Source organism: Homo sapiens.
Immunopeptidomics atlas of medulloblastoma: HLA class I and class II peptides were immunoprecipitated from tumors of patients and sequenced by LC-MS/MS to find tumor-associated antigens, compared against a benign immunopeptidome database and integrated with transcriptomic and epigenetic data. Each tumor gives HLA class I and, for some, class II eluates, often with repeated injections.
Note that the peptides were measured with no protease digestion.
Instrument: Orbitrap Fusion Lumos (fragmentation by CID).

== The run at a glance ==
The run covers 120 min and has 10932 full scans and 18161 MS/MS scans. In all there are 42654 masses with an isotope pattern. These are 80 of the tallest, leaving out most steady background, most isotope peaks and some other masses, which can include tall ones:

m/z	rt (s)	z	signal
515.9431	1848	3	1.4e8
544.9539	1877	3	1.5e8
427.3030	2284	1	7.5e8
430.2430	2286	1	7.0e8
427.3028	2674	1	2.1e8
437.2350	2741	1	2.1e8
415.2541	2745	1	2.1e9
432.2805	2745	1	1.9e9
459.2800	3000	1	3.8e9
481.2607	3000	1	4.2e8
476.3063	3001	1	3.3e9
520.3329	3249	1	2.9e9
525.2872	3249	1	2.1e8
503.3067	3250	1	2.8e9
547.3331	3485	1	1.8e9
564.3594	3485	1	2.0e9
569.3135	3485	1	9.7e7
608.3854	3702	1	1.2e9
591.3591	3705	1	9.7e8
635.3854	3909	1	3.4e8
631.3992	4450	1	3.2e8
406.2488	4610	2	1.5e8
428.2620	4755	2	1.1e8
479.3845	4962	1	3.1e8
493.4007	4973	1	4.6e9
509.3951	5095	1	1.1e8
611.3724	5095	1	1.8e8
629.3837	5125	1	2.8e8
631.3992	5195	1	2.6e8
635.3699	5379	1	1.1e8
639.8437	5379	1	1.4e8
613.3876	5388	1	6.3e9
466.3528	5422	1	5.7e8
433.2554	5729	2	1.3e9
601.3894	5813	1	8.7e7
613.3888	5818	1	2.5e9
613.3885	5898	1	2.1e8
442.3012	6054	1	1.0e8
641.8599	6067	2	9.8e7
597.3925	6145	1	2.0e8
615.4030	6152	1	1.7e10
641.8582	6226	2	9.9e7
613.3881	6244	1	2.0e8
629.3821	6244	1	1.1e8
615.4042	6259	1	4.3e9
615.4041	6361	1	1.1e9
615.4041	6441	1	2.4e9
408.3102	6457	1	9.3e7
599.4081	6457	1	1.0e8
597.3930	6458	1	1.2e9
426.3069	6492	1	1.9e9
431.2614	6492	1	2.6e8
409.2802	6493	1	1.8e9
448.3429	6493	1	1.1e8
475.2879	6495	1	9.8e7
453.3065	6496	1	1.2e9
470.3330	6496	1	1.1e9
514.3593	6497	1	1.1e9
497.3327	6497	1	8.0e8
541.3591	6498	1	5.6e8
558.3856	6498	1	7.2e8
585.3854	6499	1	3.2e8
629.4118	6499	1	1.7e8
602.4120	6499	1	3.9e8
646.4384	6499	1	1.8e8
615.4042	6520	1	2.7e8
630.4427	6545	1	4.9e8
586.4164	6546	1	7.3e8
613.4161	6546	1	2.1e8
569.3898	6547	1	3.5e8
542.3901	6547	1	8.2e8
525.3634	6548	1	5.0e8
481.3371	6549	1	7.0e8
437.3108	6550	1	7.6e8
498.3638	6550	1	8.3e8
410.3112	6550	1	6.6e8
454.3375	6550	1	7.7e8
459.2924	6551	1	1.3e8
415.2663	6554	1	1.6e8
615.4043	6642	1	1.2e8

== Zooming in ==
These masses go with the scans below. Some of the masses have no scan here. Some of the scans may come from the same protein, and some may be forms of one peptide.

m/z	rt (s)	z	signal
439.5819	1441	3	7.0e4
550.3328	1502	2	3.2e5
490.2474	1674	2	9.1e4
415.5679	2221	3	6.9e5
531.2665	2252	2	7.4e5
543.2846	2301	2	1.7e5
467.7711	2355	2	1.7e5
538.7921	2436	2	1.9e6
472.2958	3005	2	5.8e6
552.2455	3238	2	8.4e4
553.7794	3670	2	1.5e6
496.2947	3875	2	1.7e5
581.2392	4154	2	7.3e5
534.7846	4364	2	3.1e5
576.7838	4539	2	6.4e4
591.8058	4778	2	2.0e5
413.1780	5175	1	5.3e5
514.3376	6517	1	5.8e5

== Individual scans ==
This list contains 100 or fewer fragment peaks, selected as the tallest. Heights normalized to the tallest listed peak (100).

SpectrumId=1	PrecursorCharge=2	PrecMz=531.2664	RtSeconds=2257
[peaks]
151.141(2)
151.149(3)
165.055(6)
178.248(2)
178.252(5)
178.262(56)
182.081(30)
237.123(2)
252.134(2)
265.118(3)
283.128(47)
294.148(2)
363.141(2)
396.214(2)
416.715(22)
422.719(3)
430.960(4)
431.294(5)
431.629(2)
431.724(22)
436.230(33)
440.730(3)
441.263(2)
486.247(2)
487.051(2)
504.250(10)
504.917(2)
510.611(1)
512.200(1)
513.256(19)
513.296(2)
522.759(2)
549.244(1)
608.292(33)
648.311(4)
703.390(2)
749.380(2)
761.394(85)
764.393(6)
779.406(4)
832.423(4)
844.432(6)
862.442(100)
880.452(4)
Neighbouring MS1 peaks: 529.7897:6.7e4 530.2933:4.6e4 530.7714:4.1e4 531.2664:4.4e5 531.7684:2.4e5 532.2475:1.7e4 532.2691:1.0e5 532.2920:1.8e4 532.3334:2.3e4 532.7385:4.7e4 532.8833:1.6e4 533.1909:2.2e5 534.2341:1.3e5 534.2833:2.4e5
Proposed sequence: EPARPDITY - near certain
Peak assignments:
| m/z | ion |
|---|---|
| 182.081 | y1 |
| 265.118 | y2-H2O |
| 283.128 | y2 |
| 396.214 | y3 |
| 431.724 | b8-H2O++ |
| 436.230 | b4-H2O |
| 440.730 | b8++ |
| 608.292 | y5 |
| 648.311 | b6-H2O |
| 761.394 | b7-H2O |
| 764.393 | y6 |
| 779.406 | b7 |
| 862.442 | b8-H2O |
| 880.452 | b8 |

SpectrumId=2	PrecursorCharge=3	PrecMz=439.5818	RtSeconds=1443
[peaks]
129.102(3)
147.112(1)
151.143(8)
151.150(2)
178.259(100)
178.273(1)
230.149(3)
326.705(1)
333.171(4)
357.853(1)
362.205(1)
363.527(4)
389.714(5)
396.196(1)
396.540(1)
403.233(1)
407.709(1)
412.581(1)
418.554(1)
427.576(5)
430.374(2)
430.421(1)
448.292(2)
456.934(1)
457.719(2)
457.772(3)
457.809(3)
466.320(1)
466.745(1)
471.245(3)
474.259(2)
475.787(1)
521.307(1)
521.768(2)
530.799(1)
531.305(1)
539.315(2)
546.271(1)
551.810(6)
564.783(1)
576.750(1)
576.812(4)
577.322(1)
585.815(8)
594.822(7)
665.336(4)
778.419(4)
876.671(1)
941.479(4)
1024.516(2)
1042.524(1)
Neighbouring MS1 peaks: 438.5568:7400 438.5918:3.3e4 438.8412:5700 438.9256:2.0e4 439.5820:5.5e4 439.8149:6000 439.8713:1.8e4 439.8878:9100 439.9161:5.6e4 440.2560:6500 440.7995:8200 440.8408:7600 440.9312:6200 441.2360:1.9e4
Proposed sequence: HRLEELYTKK - very likely
Peak assignments:
| m/z | ion |
|---|---|
| 129.102 | y1-H2O |
| 147.112 | y1 |
| 326.705 | y5++ |
| 333.171 | b5++ |
| 389.714 | b6++ |
| 471.245 | b7++ |
| 521.307 | y4-H2O |
| 521.768 | b8++ |
| 539.315 | y4 |
| 576.812 | b9-H2O++ |
| 585.815 | b9++ |
| 665.336 | b5 |
| 778.419 | b6 |
| 941.479 | b7 |
| 1024.516 | b8-H2O |
| 1042.524 | b8 |

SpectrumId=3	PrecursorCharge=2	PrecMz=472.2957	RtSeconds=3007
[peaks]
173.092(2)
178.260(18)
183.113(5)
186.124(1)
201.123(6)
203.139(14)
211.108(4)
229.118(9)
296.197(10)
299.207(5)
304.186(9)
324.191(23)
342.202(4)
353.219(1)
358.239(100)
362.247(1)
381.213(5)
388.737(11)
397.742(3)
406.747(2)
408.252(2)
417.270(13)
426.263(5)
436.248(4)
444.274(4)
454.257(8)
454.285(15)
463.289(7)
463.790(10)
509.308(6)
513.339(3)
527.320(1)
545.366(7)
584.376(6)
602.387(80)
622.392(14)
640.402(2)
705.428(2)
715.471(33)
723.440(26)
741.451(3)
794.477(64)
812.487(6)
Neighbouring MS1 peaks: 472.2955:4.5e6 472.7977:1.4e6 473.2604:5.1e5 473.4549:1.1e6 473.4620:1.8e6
Proposed sequence: EVIGKITAL - near certain
Peak assignments:
| m/z | ion |
|---|---|
| 173.092 | TA internal |
| 186.124 | GK internal |
| 201.123 | a2 |
| 203.139 | y2 |
| 211.108 | b2-H2O |
| 229.118 | b2 |
| 299.207 | IGK internal |
| 304.186 | y3 |
| 324.191 | b3-H2O |
| 342.202 | b3 |
| 358.239 | y7++ |
| 381.213 | b4-H2O |
| 397.742 | b8-H2O++ |
| 406.747 | b8++ |
| 417.270 | y4 |
| 463.289 | precursor-H2O++ |
| 509.308 | b5-H2O |
| 527.320 | b5 |
| 545.366 | y5 |
| 584.376 | y6-H2O |
| 602.387 | y6 |
| 622.392 | b6-H2O |
| 640.402 | b6 |
| 715.471 | y7 |
| 723.440 | b7-H2O |
| 741.451 | b7 |
| 794.477 | b8-H2O |
| 812.487 | b8 |

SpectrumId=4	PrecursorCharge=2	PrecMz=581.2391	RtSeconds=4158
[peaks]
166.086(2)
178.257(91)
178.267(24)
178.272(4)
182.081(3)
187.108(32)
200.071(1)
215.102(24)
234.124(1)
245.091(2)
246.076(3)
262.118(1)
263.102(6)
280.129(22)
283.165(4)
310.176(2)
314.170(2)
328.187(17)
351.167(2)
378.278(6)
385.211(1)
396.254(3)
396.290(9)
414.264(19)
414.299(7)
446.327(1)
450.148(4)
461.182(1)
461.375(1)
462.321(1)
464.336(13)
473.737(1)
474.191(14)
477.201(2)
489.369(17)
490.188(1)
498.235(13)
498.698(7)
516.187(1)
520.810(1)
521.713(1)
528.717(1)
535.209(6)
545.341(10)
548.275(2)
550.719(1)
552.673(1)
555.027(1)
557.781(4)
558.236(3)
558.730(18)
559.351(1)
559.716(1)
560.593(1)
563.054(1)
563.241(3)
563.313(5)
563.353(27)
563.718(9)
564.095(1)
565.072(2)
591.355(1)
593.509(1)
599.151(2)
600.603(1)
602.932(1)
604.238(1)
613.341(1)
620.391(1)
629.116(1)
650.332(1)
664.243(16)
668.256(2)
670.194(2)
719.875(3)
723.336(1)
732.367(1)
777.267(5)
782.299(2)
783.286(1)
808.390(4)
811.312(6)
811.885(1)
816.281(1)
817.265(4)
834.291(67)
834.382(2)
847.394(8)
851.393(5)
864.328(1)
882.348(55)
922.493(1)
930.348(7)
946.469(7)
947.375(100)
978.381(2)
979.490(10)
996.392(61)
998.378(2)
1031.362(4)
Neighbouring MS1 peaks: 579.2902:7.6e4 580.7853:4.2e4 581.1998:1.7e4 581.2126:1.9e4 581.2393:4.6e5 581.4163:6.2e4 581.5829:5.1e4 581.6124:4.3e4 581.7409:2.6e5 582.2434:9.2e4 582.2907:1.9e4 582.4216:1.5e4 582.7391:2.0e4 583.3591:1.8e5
Proposed sequence: VDCCVFQSNF - long shot
Peak assignments:
| m/z | ion |
|---|---|
| 166.086 | y1 |
| 187.108 | a2 |
| 215.102 | b2 |
| 262.118 | y2-H2O |
| 263.102 | y2-NH3 |
| 280.129 | y2 |
| 882.348 | b8 |
| 930.348 | y8-NH3 |
| 947.375 | y8 |
| 978.381 | b9-H2O |
| 996.392 | b9 |
Likely co-fragmented peptide: DVVDFFQKY, charge 2, m/z 580.78; its peaks: y1 182.081, y2 310.176, b3 314.170, b6 723.336, y5 732.367, y6 847.394, b7 851.393, y7 946.469, b8 979.490

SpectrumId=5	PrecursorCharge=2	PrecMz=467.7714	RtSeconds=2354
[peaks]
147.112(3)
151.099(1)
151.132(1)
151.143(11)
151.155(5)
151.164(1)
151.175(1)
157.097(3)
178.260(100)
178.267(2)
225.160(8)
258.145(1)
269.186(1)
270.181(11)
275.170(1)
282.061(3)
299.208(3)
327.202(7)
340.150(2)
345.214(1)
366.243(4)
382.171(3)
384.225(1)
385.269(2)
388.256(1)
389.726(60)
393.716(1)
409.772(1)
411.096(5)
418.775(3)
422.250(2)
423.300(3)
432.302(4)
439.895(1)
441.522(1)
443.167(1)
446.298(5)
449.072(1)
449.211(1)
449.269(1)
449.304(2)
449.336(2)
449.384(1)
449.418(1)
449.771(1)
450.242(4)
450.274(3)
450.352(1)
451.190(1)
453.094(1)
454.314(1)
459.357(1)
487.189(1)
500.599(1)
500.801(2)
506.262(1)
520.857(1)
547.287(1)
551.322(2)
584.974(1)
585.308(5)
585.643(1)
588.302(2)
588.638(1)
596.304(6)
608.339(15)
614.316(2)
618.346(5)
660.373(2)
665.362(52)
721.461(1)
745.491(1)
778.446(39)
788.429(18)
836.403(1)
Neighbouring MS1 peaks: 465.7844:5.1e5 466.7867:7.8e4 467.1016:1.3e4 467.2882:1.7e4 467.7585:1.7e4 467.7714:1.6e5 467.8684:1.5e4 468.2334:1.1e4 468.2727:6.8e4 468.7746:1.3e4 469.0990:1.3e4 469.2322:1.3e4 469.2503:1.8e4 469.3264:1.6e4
Proposed sequence: GVLGGYIQK - near certain
Peak assignments:
| m/z | ion |
|---|---|
| 147.112 | y1 |
| 157.097 | b2 |
| 258.145 | y2-NH3 |
| 270.181 | b3 |
| 275.170 | y2 |
| 299.208 | a4 |
| 327.202 | b4 |
| 384.225 | b5 |
| 388.256 | y3 |
| 389.726 | y7++ |
| 547.287 | b6 |
| 551.322 | y4 |
| 608.339 | y5 |
| 660.373 | b7 |
| 665.362 | y6 |
| 778.446 | y7 |
| 788.429 | b8 |

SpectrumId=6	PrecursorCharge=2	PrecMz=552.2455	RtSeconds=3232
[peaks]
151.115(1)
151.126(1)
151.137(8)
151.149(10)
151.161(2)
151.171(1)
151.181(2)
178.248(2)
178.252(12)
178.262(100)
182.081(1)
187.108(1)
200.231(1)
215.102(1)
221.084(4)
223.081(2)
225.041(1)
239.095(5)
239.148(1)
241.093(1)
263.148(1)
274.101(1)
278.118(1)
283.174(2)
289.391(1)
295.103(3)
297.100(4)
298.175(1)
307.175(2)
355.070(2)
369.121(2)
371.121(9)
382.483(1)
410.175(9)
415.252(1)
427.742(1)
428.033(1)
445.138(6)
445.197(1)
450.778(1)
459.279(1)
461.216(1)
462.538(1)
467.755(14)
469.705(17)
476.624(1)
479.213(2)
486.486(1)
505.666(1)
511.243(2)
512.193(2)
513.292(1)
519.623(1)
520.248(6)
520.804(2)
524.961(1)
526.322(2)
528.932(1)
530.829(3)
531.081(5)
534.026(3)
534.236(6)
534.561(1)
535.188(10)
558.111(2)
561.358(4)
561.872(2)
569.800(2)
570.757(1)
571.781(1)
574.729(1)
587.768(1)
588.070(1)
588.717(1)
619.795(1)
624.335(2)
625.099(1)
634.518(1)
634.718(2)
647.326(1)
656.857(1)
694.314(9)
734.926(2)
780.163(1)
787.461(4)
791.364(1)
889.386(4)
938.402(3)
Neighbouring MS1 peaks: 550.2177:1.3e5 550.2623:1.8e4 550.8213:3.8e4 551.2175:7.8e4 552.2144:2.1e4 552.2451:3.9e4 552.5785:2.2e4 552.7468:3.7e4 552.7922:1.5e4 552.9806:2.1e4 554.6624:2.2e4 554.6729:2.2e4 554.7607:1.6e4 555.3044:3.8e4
Proposed sequence: DVNDHIPM(ox)F - very likely
Peak assignments:
| m/z | ion |
|---|---|
| 187.108 | a2 |
| 215.102 | b2 |
| 410.175 | y3 |
| 445.197 | y7++ |
| 469.705 | b8++ |
| 520.248 | precursor-CH4SO++ |
| 694.314 | b6 |
| 791.364 | b7 |
| 889.386 | y7 |
| 938.402 | b8 |

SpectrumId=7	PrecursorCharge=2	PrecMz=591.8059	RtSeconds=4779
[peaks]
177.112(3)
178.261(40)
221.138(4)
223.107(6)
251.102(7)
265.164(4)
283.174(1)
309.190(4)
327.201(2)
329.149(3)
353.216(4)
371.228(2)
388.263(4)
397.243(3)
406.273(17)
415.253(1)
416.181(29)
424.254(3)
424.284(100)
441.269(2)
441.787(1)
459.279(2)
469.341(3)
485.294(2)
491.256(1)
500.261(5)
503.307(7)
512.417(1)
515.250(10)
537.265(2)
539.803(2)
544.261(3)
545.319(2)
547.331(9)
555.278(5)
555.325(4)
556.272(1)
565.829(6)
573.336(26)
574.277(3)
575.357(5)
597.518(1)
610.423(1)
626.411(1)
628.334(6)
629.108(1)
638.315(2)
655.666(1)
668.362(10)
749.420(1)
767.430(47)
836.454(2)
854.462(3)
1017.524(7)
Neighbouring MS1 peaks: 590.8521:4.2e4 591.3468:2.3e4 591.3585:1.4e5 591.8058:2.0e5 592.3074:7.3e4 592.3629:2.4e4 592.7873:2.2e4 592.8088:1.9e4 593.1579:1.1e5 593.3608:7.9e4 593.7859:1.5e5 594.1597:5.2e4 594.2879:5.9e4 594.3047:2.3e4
Proposed sequence: EVPTQLVSYF - near certain
Peak assignments:
| m/z | ion |
|---|---|
| 329.149 | y2 |
| 416.181 | y3 |
| 515.250 | y4 |
| 537.265 | b5-H2O |
| 555.278 | b5 |
| 628.334 | y5 |
| 668.362 | b6 |
| 749.420 | b7-H2O |
| 767.430 | b7 |
| 836.454 | b8-H2O |
| 854.462 | b8 |
| 1017.524 | b9 |

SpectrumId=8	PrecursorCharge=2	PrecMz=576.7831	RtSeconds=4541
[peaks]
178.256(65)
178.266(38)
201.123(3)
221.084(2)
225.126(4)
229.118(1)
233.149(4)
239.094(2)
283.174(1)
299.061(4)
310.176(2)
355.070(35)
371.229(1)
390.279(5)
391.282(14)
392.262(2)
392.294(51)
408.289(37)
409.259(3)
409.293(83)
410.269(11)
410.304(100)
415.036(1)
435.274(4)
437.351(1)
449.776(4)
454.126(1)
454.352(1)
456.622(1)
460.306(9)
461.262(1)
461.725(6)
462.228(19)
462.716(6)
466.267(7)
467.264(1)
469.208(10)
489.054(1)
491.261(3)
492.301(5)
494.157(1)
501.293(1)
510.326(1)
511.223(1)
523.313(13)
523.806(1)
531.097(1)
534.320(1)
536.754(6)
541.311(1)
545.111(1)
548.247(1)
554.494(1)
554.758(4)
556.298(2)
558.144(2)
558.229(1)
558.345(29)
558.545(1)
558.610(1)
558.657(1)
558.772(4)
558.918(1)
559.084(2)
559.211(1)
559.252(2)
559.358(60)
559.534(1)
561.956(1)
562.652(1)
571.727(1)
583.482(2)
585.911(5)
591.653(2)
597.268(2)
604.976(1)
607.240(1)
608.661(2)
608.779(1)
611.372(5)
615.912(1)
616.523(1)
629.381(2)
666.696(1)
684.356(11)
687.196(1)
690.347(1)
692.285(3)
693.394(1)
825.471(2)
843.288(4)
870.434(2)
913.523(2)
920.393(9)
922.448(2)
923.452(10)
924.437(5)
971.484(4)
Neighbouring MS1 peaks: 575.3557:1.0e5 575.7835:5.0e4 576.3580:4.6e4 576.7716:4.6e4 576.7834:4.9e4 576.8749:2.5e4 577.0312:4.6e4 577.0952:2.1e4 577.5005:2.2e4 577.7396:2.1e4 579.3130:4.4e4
Proposed sequence: EVVDLQWTY - very likely
Peak assignments:
| m/z | ion |
|---|---|
| 201.123 | a2 |
| 229.118 | b2 |
| 310.176 | b3-H2O |
| 469.208 | y3 |
| 556.298 | b5 |
| 597.268 | y4 |
| 684.356 | b6 |
| 870.434 | b7 |
| 971.484 | b8 |

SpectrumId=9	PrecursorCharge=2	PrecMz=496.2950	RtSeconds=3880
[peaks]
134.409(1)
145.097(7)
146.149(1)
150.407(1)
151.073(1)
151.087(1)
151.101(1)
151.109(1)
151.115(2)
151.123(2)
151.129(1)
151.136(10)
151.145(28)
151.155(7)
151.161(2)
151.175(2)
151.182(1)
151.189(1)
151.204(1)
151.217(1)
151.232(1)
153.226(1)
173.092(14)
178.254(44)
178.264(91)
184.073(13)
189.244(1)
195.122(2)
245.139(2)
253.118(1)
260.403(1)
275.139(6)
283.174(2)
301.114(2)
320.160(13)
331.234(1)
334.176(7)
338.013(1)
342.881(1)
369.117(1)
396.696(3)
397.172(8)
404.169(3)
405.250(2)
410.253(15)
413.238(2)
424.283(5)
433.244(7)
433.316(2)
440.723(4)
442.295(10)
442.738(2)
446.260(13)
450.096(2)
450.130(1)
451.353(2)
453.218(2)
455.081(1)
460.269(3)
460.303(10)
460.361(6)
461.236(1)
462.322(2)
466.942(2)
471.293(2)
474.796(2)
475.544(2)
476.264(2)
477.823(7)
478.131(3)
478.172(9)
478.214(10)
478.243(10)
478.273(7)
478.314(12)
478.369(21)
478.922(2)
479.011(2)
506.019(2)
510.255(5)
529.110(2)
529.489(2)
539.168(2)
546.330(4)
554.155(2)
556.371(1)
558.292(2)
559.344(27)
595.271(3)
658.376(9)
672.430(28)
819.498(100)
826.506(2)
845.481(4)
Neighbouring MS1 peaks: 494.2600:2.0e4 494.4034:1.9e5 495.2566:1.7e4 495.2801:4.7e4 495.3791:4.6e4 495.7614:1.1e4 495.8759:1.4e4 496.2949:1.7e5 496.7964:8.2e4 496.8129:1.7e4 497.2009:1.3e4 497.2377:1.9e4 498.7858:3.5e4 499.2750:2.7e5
Proposed sequence: TAFLLDALK - near certain
Peak assignments:
| m/z | ion |
|---|---|
| 145.097 | a2 |
| 173.092 | b2 |
| 320.160 | b3 |
| 331.234 | y3 |
| 405.250 | a4 |
| 410.253 | y7++ |
| 413.238 | LLDA internal |
| 433.244 | b4 |
| 446.260 | y4 |
| 546.330 | b5 |
| 559.344 | y5 |
| 672.430 | y6 |
| 819.498 | y7 |
| 845.481 | b8 |

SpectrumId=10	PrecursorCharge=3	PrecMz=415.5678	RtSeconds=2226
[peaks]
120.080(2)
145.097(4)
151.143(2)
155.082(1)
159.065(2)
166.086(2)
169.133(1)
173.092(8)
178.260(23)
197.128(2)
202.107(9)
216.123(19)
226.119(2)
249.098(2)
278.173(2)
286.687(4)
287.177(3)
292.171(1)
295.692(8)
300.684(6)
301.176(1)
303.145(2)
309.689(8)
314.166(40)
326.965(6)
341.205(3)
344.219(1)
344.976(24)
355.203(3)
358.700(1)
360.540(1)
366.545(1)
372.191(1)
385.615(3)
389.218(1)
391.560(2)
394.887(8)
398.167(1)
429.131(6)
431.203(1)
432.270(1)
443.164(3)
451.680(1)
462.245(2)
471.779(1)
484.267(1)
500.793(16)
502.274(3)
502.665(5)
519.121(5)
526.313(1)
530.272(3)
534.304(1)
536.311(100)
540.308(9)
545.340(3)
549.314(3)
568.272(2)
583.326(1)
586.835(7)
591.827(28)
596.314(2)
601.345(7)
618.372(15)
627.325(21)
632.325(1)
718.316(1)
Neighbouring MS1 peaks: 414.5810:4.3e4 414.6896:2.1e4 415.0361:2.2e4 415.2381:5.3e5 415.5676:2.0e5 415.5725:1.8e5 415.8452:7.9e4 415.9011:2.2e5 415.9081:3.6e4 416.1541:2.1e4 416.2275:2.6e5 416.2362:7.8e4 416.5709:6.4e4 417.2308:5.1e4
Proposed sequence: KRFSVPVQHF - near certain
Peak assignments:
| m/z | ion |
|---|---|
| 120.080 | Imm-F |
| 166.086 | y1 |
| 300.684 | b5-H2O++ |
| 301.176 | b5-NH3++ |
| 303.145 | y2 |
| 309.689 | b5++ |
| 314.166 | y5++ |
| 431.203 | y3 |
| 432.270 | b3 |
| 462.245 | PVQH internal |
| 471.779 | b8++ |
| 502.274 | b4-NH3 |
| 530.272 | y4 |
| 540.308 | b9++ |
| 601.345 | b5-NH3 |
| 618.372 | b5 |
| 627.325 | y5 |

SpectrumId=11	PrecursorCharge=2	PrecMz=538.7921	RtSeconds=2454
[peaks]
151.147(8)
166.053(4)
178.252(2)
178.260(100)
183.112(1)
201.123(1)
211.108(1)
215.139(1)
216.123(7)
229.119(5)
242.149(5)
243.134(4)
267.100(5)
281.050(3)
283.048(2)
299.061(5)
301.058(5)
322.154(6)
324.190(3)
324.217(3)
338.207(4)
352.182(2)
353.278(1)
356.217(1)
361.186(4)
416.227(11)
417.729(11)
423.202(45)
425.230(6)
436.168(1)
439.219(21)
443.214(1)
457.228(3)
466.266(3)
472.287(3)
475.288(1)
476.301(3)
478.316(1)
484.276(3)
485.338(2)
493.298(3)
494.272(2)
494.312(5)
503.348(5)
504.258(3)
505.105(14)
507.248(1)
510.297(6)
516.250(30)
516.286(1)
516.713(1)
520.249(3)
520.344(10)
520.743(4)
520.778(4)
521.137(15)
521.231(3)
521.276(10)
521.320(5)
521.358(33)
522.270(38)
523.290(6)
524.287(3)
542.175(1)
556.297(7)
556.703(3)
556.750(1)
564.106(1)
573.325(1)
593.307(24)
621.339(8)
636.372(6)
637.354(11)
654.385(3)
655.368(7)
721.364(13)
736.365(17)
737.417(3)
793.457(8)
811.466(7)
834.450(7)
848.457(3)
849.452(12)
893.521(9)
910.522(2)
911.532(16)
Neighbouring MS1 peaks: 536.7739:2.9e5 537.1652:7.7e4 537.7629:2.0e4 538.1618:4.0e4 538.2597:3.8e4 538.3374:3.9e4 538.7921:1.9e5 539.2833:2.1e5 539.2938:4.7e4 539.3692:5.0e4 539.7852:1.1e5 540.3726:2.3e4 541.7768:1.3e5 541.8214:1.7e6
Proposed sequence: EIIQGLTRM(ox) - near certain
Peak assignments:
| m/z | ion |
|---|---|
| 166.053 | y1 |
| 215.139 | a2 |
| 243.134 | b2 |
| 322.154 | y2 |
| 338.207 | b3-H2O |
| 352.182 | y6-H2O++ |
| 356.217 | b3 |
| 361.186 | y6++ |
| 417.729 | y7++ |
| 423.202 | y3 |
| 466.266 | b4-H2O |
| 472.287 | y4-CH4SO |
| 484.276 | b4 |
| 523.290 | b5-H2O |
| 593.307 | y5 |
| 636.372 | b6-H2O |
| 637.354 | b6-NH3 |
| 654.385 | b6 |
| 721.364 | y6 |
| 737.417 | b7-H2O |
| 834.450 | y7 |
| 893.521 | b8-H2O |
| 911.532 | b8 |
Likely co-fragmented peptide: EVIDVVRTM(ox), charge 2, m/z 539.28; its peaks: b2 229.119, y2 267.100, b4 457.228, y4 522.270, b5 556.297, y5 621.339, b6 655.368, y6 736.365, b7 811.466, y7 849.452

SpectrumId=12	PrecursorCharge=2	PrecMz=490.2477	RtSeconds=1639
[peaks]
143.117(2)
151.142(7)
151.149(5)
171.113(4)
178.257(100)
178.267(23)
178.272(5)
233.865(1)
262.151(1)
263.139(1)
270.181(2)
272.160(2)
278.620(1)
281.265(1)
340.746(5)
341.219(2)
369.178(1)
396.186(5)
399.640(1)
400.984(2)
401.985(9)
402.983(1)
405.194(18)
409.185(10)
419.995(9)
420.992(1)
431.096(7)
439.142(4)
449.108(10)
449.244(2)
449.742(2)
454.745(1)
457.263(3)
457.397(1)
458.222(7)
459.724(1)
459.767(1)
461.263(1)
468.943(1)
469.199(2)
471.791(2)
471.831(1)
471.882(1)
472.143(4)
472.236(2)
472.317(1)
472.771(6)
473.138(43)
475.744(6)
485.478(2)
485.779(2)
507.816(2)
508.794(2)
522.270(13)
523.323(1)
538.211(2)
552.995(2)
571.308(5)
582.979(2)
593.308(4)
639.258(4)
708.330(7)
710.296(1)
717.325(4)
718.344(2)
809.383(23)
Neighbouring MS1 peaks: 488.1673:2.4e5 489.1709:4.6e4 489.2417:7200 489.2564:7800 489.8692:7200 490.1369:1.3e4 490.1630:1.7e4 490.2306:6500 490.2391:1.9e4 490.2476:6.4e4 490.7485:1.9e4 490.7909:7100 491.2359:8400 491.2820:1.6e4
Proposed sequence: AVTDAIM(ox)SR - near certain
Peak assignments:
| m/z | ion |
|---|---|
| 143.117 | a2 |
| 171.113 | b2 |
| 262.151 | y2 |
| 272.160 | b3 |
| 369.178 | b4-H2O |
| 396.186 | y7-H2O++ |
| 405.194 | y7++ |
| 409.185 | y3 |
| 458.222 | b5 |
| 522.270 | y4 |
| 571.308 | b6 |
| 593.308 | y5 |
| 708.330 | y6 |
| 718.344 | b7 |
| 809.383 | y7 |

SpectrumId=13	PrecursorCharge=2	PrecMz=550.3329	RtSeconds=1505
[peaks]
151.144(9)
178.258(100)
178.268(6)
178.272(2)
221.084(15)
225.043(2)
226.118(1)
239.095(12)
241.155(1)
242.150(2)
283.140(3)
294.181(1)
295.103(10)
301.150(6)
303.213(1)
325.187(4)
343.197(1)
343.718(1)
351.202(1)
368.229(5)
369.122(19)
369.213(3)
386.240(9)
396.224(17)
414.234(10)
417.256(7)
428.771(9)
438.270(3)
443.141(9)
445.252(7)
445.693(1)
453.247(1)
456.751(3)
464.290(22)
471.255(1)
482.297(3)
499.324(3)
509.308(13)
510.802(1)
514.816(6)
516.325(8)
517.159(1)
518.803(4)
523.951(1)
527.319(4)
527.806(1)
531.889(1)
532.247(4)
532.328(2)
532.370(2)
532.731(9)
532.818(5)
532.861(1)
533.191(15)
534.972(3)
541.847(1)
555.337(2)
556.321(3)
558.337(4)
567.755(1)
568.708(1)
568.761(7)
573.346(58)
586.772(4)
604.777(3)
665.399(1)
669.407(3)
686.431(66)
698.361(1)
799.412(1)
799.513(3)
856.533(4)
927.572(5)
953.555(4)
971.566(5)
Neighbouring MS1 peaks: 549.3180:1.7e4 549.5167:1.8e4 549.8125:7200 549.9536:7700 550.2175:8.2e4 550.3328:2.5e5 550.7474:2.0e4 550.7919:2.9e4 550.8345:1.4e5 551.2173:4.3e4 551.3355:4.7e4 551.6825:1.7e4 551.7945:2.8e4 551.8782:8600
Proposed sequence: ATAGIIGVNRK - near certain
Peak assignments:
| m/z | ion |
|---|---|
| 226.118 | b3-H2O |
| 242.150 | AGI internal |
| 283.140 | b4-H2O |
| 301.150 | b4 |
| 303.213 | y2 |
| 343.197 | TAGI internal |
| 343.718 | y6++ |
| 386.240 | a5 |
| 396.224 | b5-H2O |
| 414.234 | b5 |
| 417.256 | y3 |
| 428.771 | y8++ |
| 464.290 | y9++ |
| 499.324 | a6 |
| 509.308 | b6-H2O |
| 514.816 | y10++ |
| 516.325 | y4 |
| 527.319 | b6 |
| 556.321 | y5-NH3 |
| 573.346 | y5 |
| 665.399 | b8-H2O |
| 669.407 | y6-NH3 |
| 686.431 | y6 |
| 799.513 | y7 |
| 856.533 | y8 |
| 927.572 | y9 |
| 953.555 | b10 |

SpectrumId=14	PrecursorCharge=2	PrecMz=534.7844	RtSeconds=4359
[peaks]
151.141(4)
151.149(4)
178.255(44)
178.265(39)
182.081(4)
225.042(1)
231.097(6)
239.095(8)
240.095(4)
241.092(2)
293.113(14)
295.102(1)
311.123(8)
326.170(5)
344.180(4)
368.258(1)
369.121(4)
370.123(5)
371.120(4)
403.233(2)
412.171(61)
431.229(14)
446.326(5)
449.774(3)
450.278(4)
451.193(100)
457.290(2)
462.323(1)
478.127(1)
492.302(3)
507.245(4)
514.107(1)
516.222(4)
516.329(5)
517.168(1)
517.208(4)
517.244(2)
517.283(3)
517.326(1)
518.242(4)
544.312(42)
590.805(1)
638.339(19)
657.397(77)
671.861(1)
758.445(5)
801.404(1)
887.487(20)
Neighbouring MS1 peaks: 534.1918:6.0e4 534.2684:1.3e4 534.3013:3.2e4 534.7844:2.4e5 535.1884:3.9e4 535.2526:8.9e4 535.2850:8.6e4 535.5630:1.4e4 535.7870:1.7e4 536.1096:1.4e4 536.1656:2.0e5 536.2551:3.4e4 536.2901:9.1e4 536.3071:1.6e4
Proposed sequence: GPIYIITEY - near certain
Peak assignments:
| m/z | ion |
|---|---|
| 182.081 | y1 |
| 231.097 | TE internal |
| 293.113 | y2-H2O |
| 311.123 | y2 |
| 326.170 | ITE-H2O internal |
| 344.180 | ITE internal |
| 403.233 | a4 |
| 412.171 | y3 |
| 431.229 | b4 |
| 507.245 | y4-H2O |
| 544.312 | b5 |
| 638.339 | y5 |
| 657.397 | b6 |
| 758.445 | b7 |
| 801.404 | y6 |
| 887.487 | b8 |

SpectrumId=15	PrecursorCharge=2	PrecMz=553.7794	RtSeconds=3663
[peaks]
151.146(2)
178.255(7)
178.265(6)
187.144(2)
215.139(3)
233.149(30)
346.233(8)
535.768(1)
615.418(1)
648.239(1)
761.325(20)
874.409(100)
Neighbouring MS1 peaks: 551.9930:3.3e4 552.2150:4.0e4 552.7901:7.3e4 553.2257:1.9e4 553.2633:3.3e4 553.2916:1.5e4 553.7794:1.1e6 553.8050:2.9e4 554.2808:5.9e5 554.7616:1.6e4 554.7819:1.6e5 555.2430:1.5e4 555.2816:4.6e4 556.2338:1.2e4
Proposed sequence: M(ox)DDNRLLTL - near certain
Peak assignments:
| m/z | ion |
|---|---|
| 215.139 | y2-H2O |
| 233.149 | y2 |
| 346.233 | y3 |
| 615.418 | y5 |
| 648.239 | b5 |
| 761.325 | b6 |
| 874.409 | b7 |

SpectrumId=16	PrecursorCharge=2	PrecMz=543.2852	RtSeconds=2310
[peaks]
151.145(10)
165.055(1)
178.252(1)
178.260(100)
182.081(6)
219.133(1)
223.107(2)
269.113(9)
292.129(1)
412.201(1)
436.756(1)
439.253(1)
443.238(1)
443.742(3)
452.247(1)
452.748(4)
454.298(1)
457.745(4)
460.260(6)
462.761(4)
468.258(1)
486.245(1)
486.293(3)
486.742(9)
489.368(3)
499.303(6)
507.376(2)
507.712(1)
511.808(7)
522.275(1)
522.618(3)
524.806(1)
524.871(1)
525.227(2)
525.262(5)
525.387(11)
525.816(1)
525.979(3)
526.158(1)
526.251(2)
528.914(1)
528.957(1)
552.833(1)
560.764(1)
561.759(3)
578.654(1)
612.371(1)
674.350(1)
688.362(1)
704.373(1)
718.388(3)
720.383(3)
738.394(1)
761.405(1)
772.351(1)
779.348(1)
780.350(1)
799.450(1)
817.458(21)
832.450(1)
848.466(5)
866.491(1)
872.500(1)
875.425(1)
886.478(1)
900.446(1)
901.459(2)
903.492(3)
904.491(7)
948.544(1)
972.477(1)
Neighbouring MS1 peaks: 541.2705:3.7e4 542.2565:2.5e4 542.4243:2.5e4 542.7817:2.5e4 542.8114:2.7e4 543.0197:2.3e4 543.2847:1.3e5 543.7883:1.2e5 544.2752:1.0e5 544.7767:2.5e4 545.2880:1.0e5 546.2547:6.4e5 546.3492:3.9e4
Proposed sequence: IPTRSYVSY - very likely
Peak assignments:
| m/z | ion |
|---|---|
| 182.081 | y1 |
| 269.113 | y2 |
| 443.742 | b8-H2O++ |
| 452.748 | b8++ |
| 486.742 | y8++ |
| 704.373 | PTRSYV internal |
| 718.388 | b6 |
| 799.450 | b7-H2O |
| 817.458 | b7 |
| 875.425 | y7 |
| 886.478 | b8-H2O |
| 904.491 | b8 |
| 972.477 | y8 |

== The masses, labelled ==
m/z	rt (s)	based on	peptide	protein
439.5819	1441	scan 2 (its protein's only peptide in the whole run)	HRLEELYTKK	PSMD13 (rests on one peptide)
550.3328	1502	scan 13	ATAGIIGVNRK	CLTC
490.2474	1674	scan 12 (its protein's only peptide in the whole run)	AVTDAIM(ox)SR	SYVN1 (rests on one peptide)
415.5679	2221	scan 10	KRFSVPVQHF	CPNE1
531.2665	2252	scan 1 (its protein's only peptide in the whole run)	EPARPDITY	CHCHD2 (rests on one peptide)
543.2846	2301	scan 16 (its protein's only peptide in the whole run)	IPTRSYVSY	MS4A6A (rests on one peptide)
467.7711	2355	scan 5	GVLGGYIQK	RB1
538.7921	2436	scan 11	EIIQGLTRM(ox)	COL6A1
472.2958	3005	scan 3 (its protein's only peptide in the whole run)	EVIGKITAL	ZW10 (rests on one peptide)
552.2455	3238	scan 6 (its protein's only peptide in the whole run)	DVNDHIPM(ox)F	PCDHGA11 (rests on one peptide)
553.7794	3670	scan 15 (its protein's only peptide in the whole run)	M(ox)DDNRLLTL	DNAH10 (rests on one peptide)
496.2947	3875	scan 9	TAFLLDALK	CLTC
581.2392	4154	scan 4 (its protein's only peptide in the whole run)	VDCCVFQSNF (only a guess)	ERCC8, if the peptide is right (rests on one peptide)
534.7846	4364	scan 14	GPIYIITEY	PDGFRA (or a close relative)
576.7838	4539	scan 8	EVVDLQWTY	PDGFRA
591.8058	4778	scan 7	EVPTQLVSYF	CPNE1
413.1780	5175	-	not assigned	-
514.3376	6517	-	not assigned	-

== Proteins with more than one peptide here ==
- Scans 7 and 10: 2 peptides of Copine-1 (CPNE1, Q99829). These scans cover residues 190-199 and 504-513 of its 537 residues.
- Scans 8 and 14: 2 peptides of Platelet-derived growth factor receptor alpha (PDGFRA, P16234). These scans cover residues 241-249 and 668-676 of its 1089 residues. 1 of the peptides could also come from a close relative.
- Scans 9 and 13: 2 peptides of Clathrin heavy chain 1 (CLTC, Q00610). These scans cover residues 311-321 and 563-571 of its 1675 residues.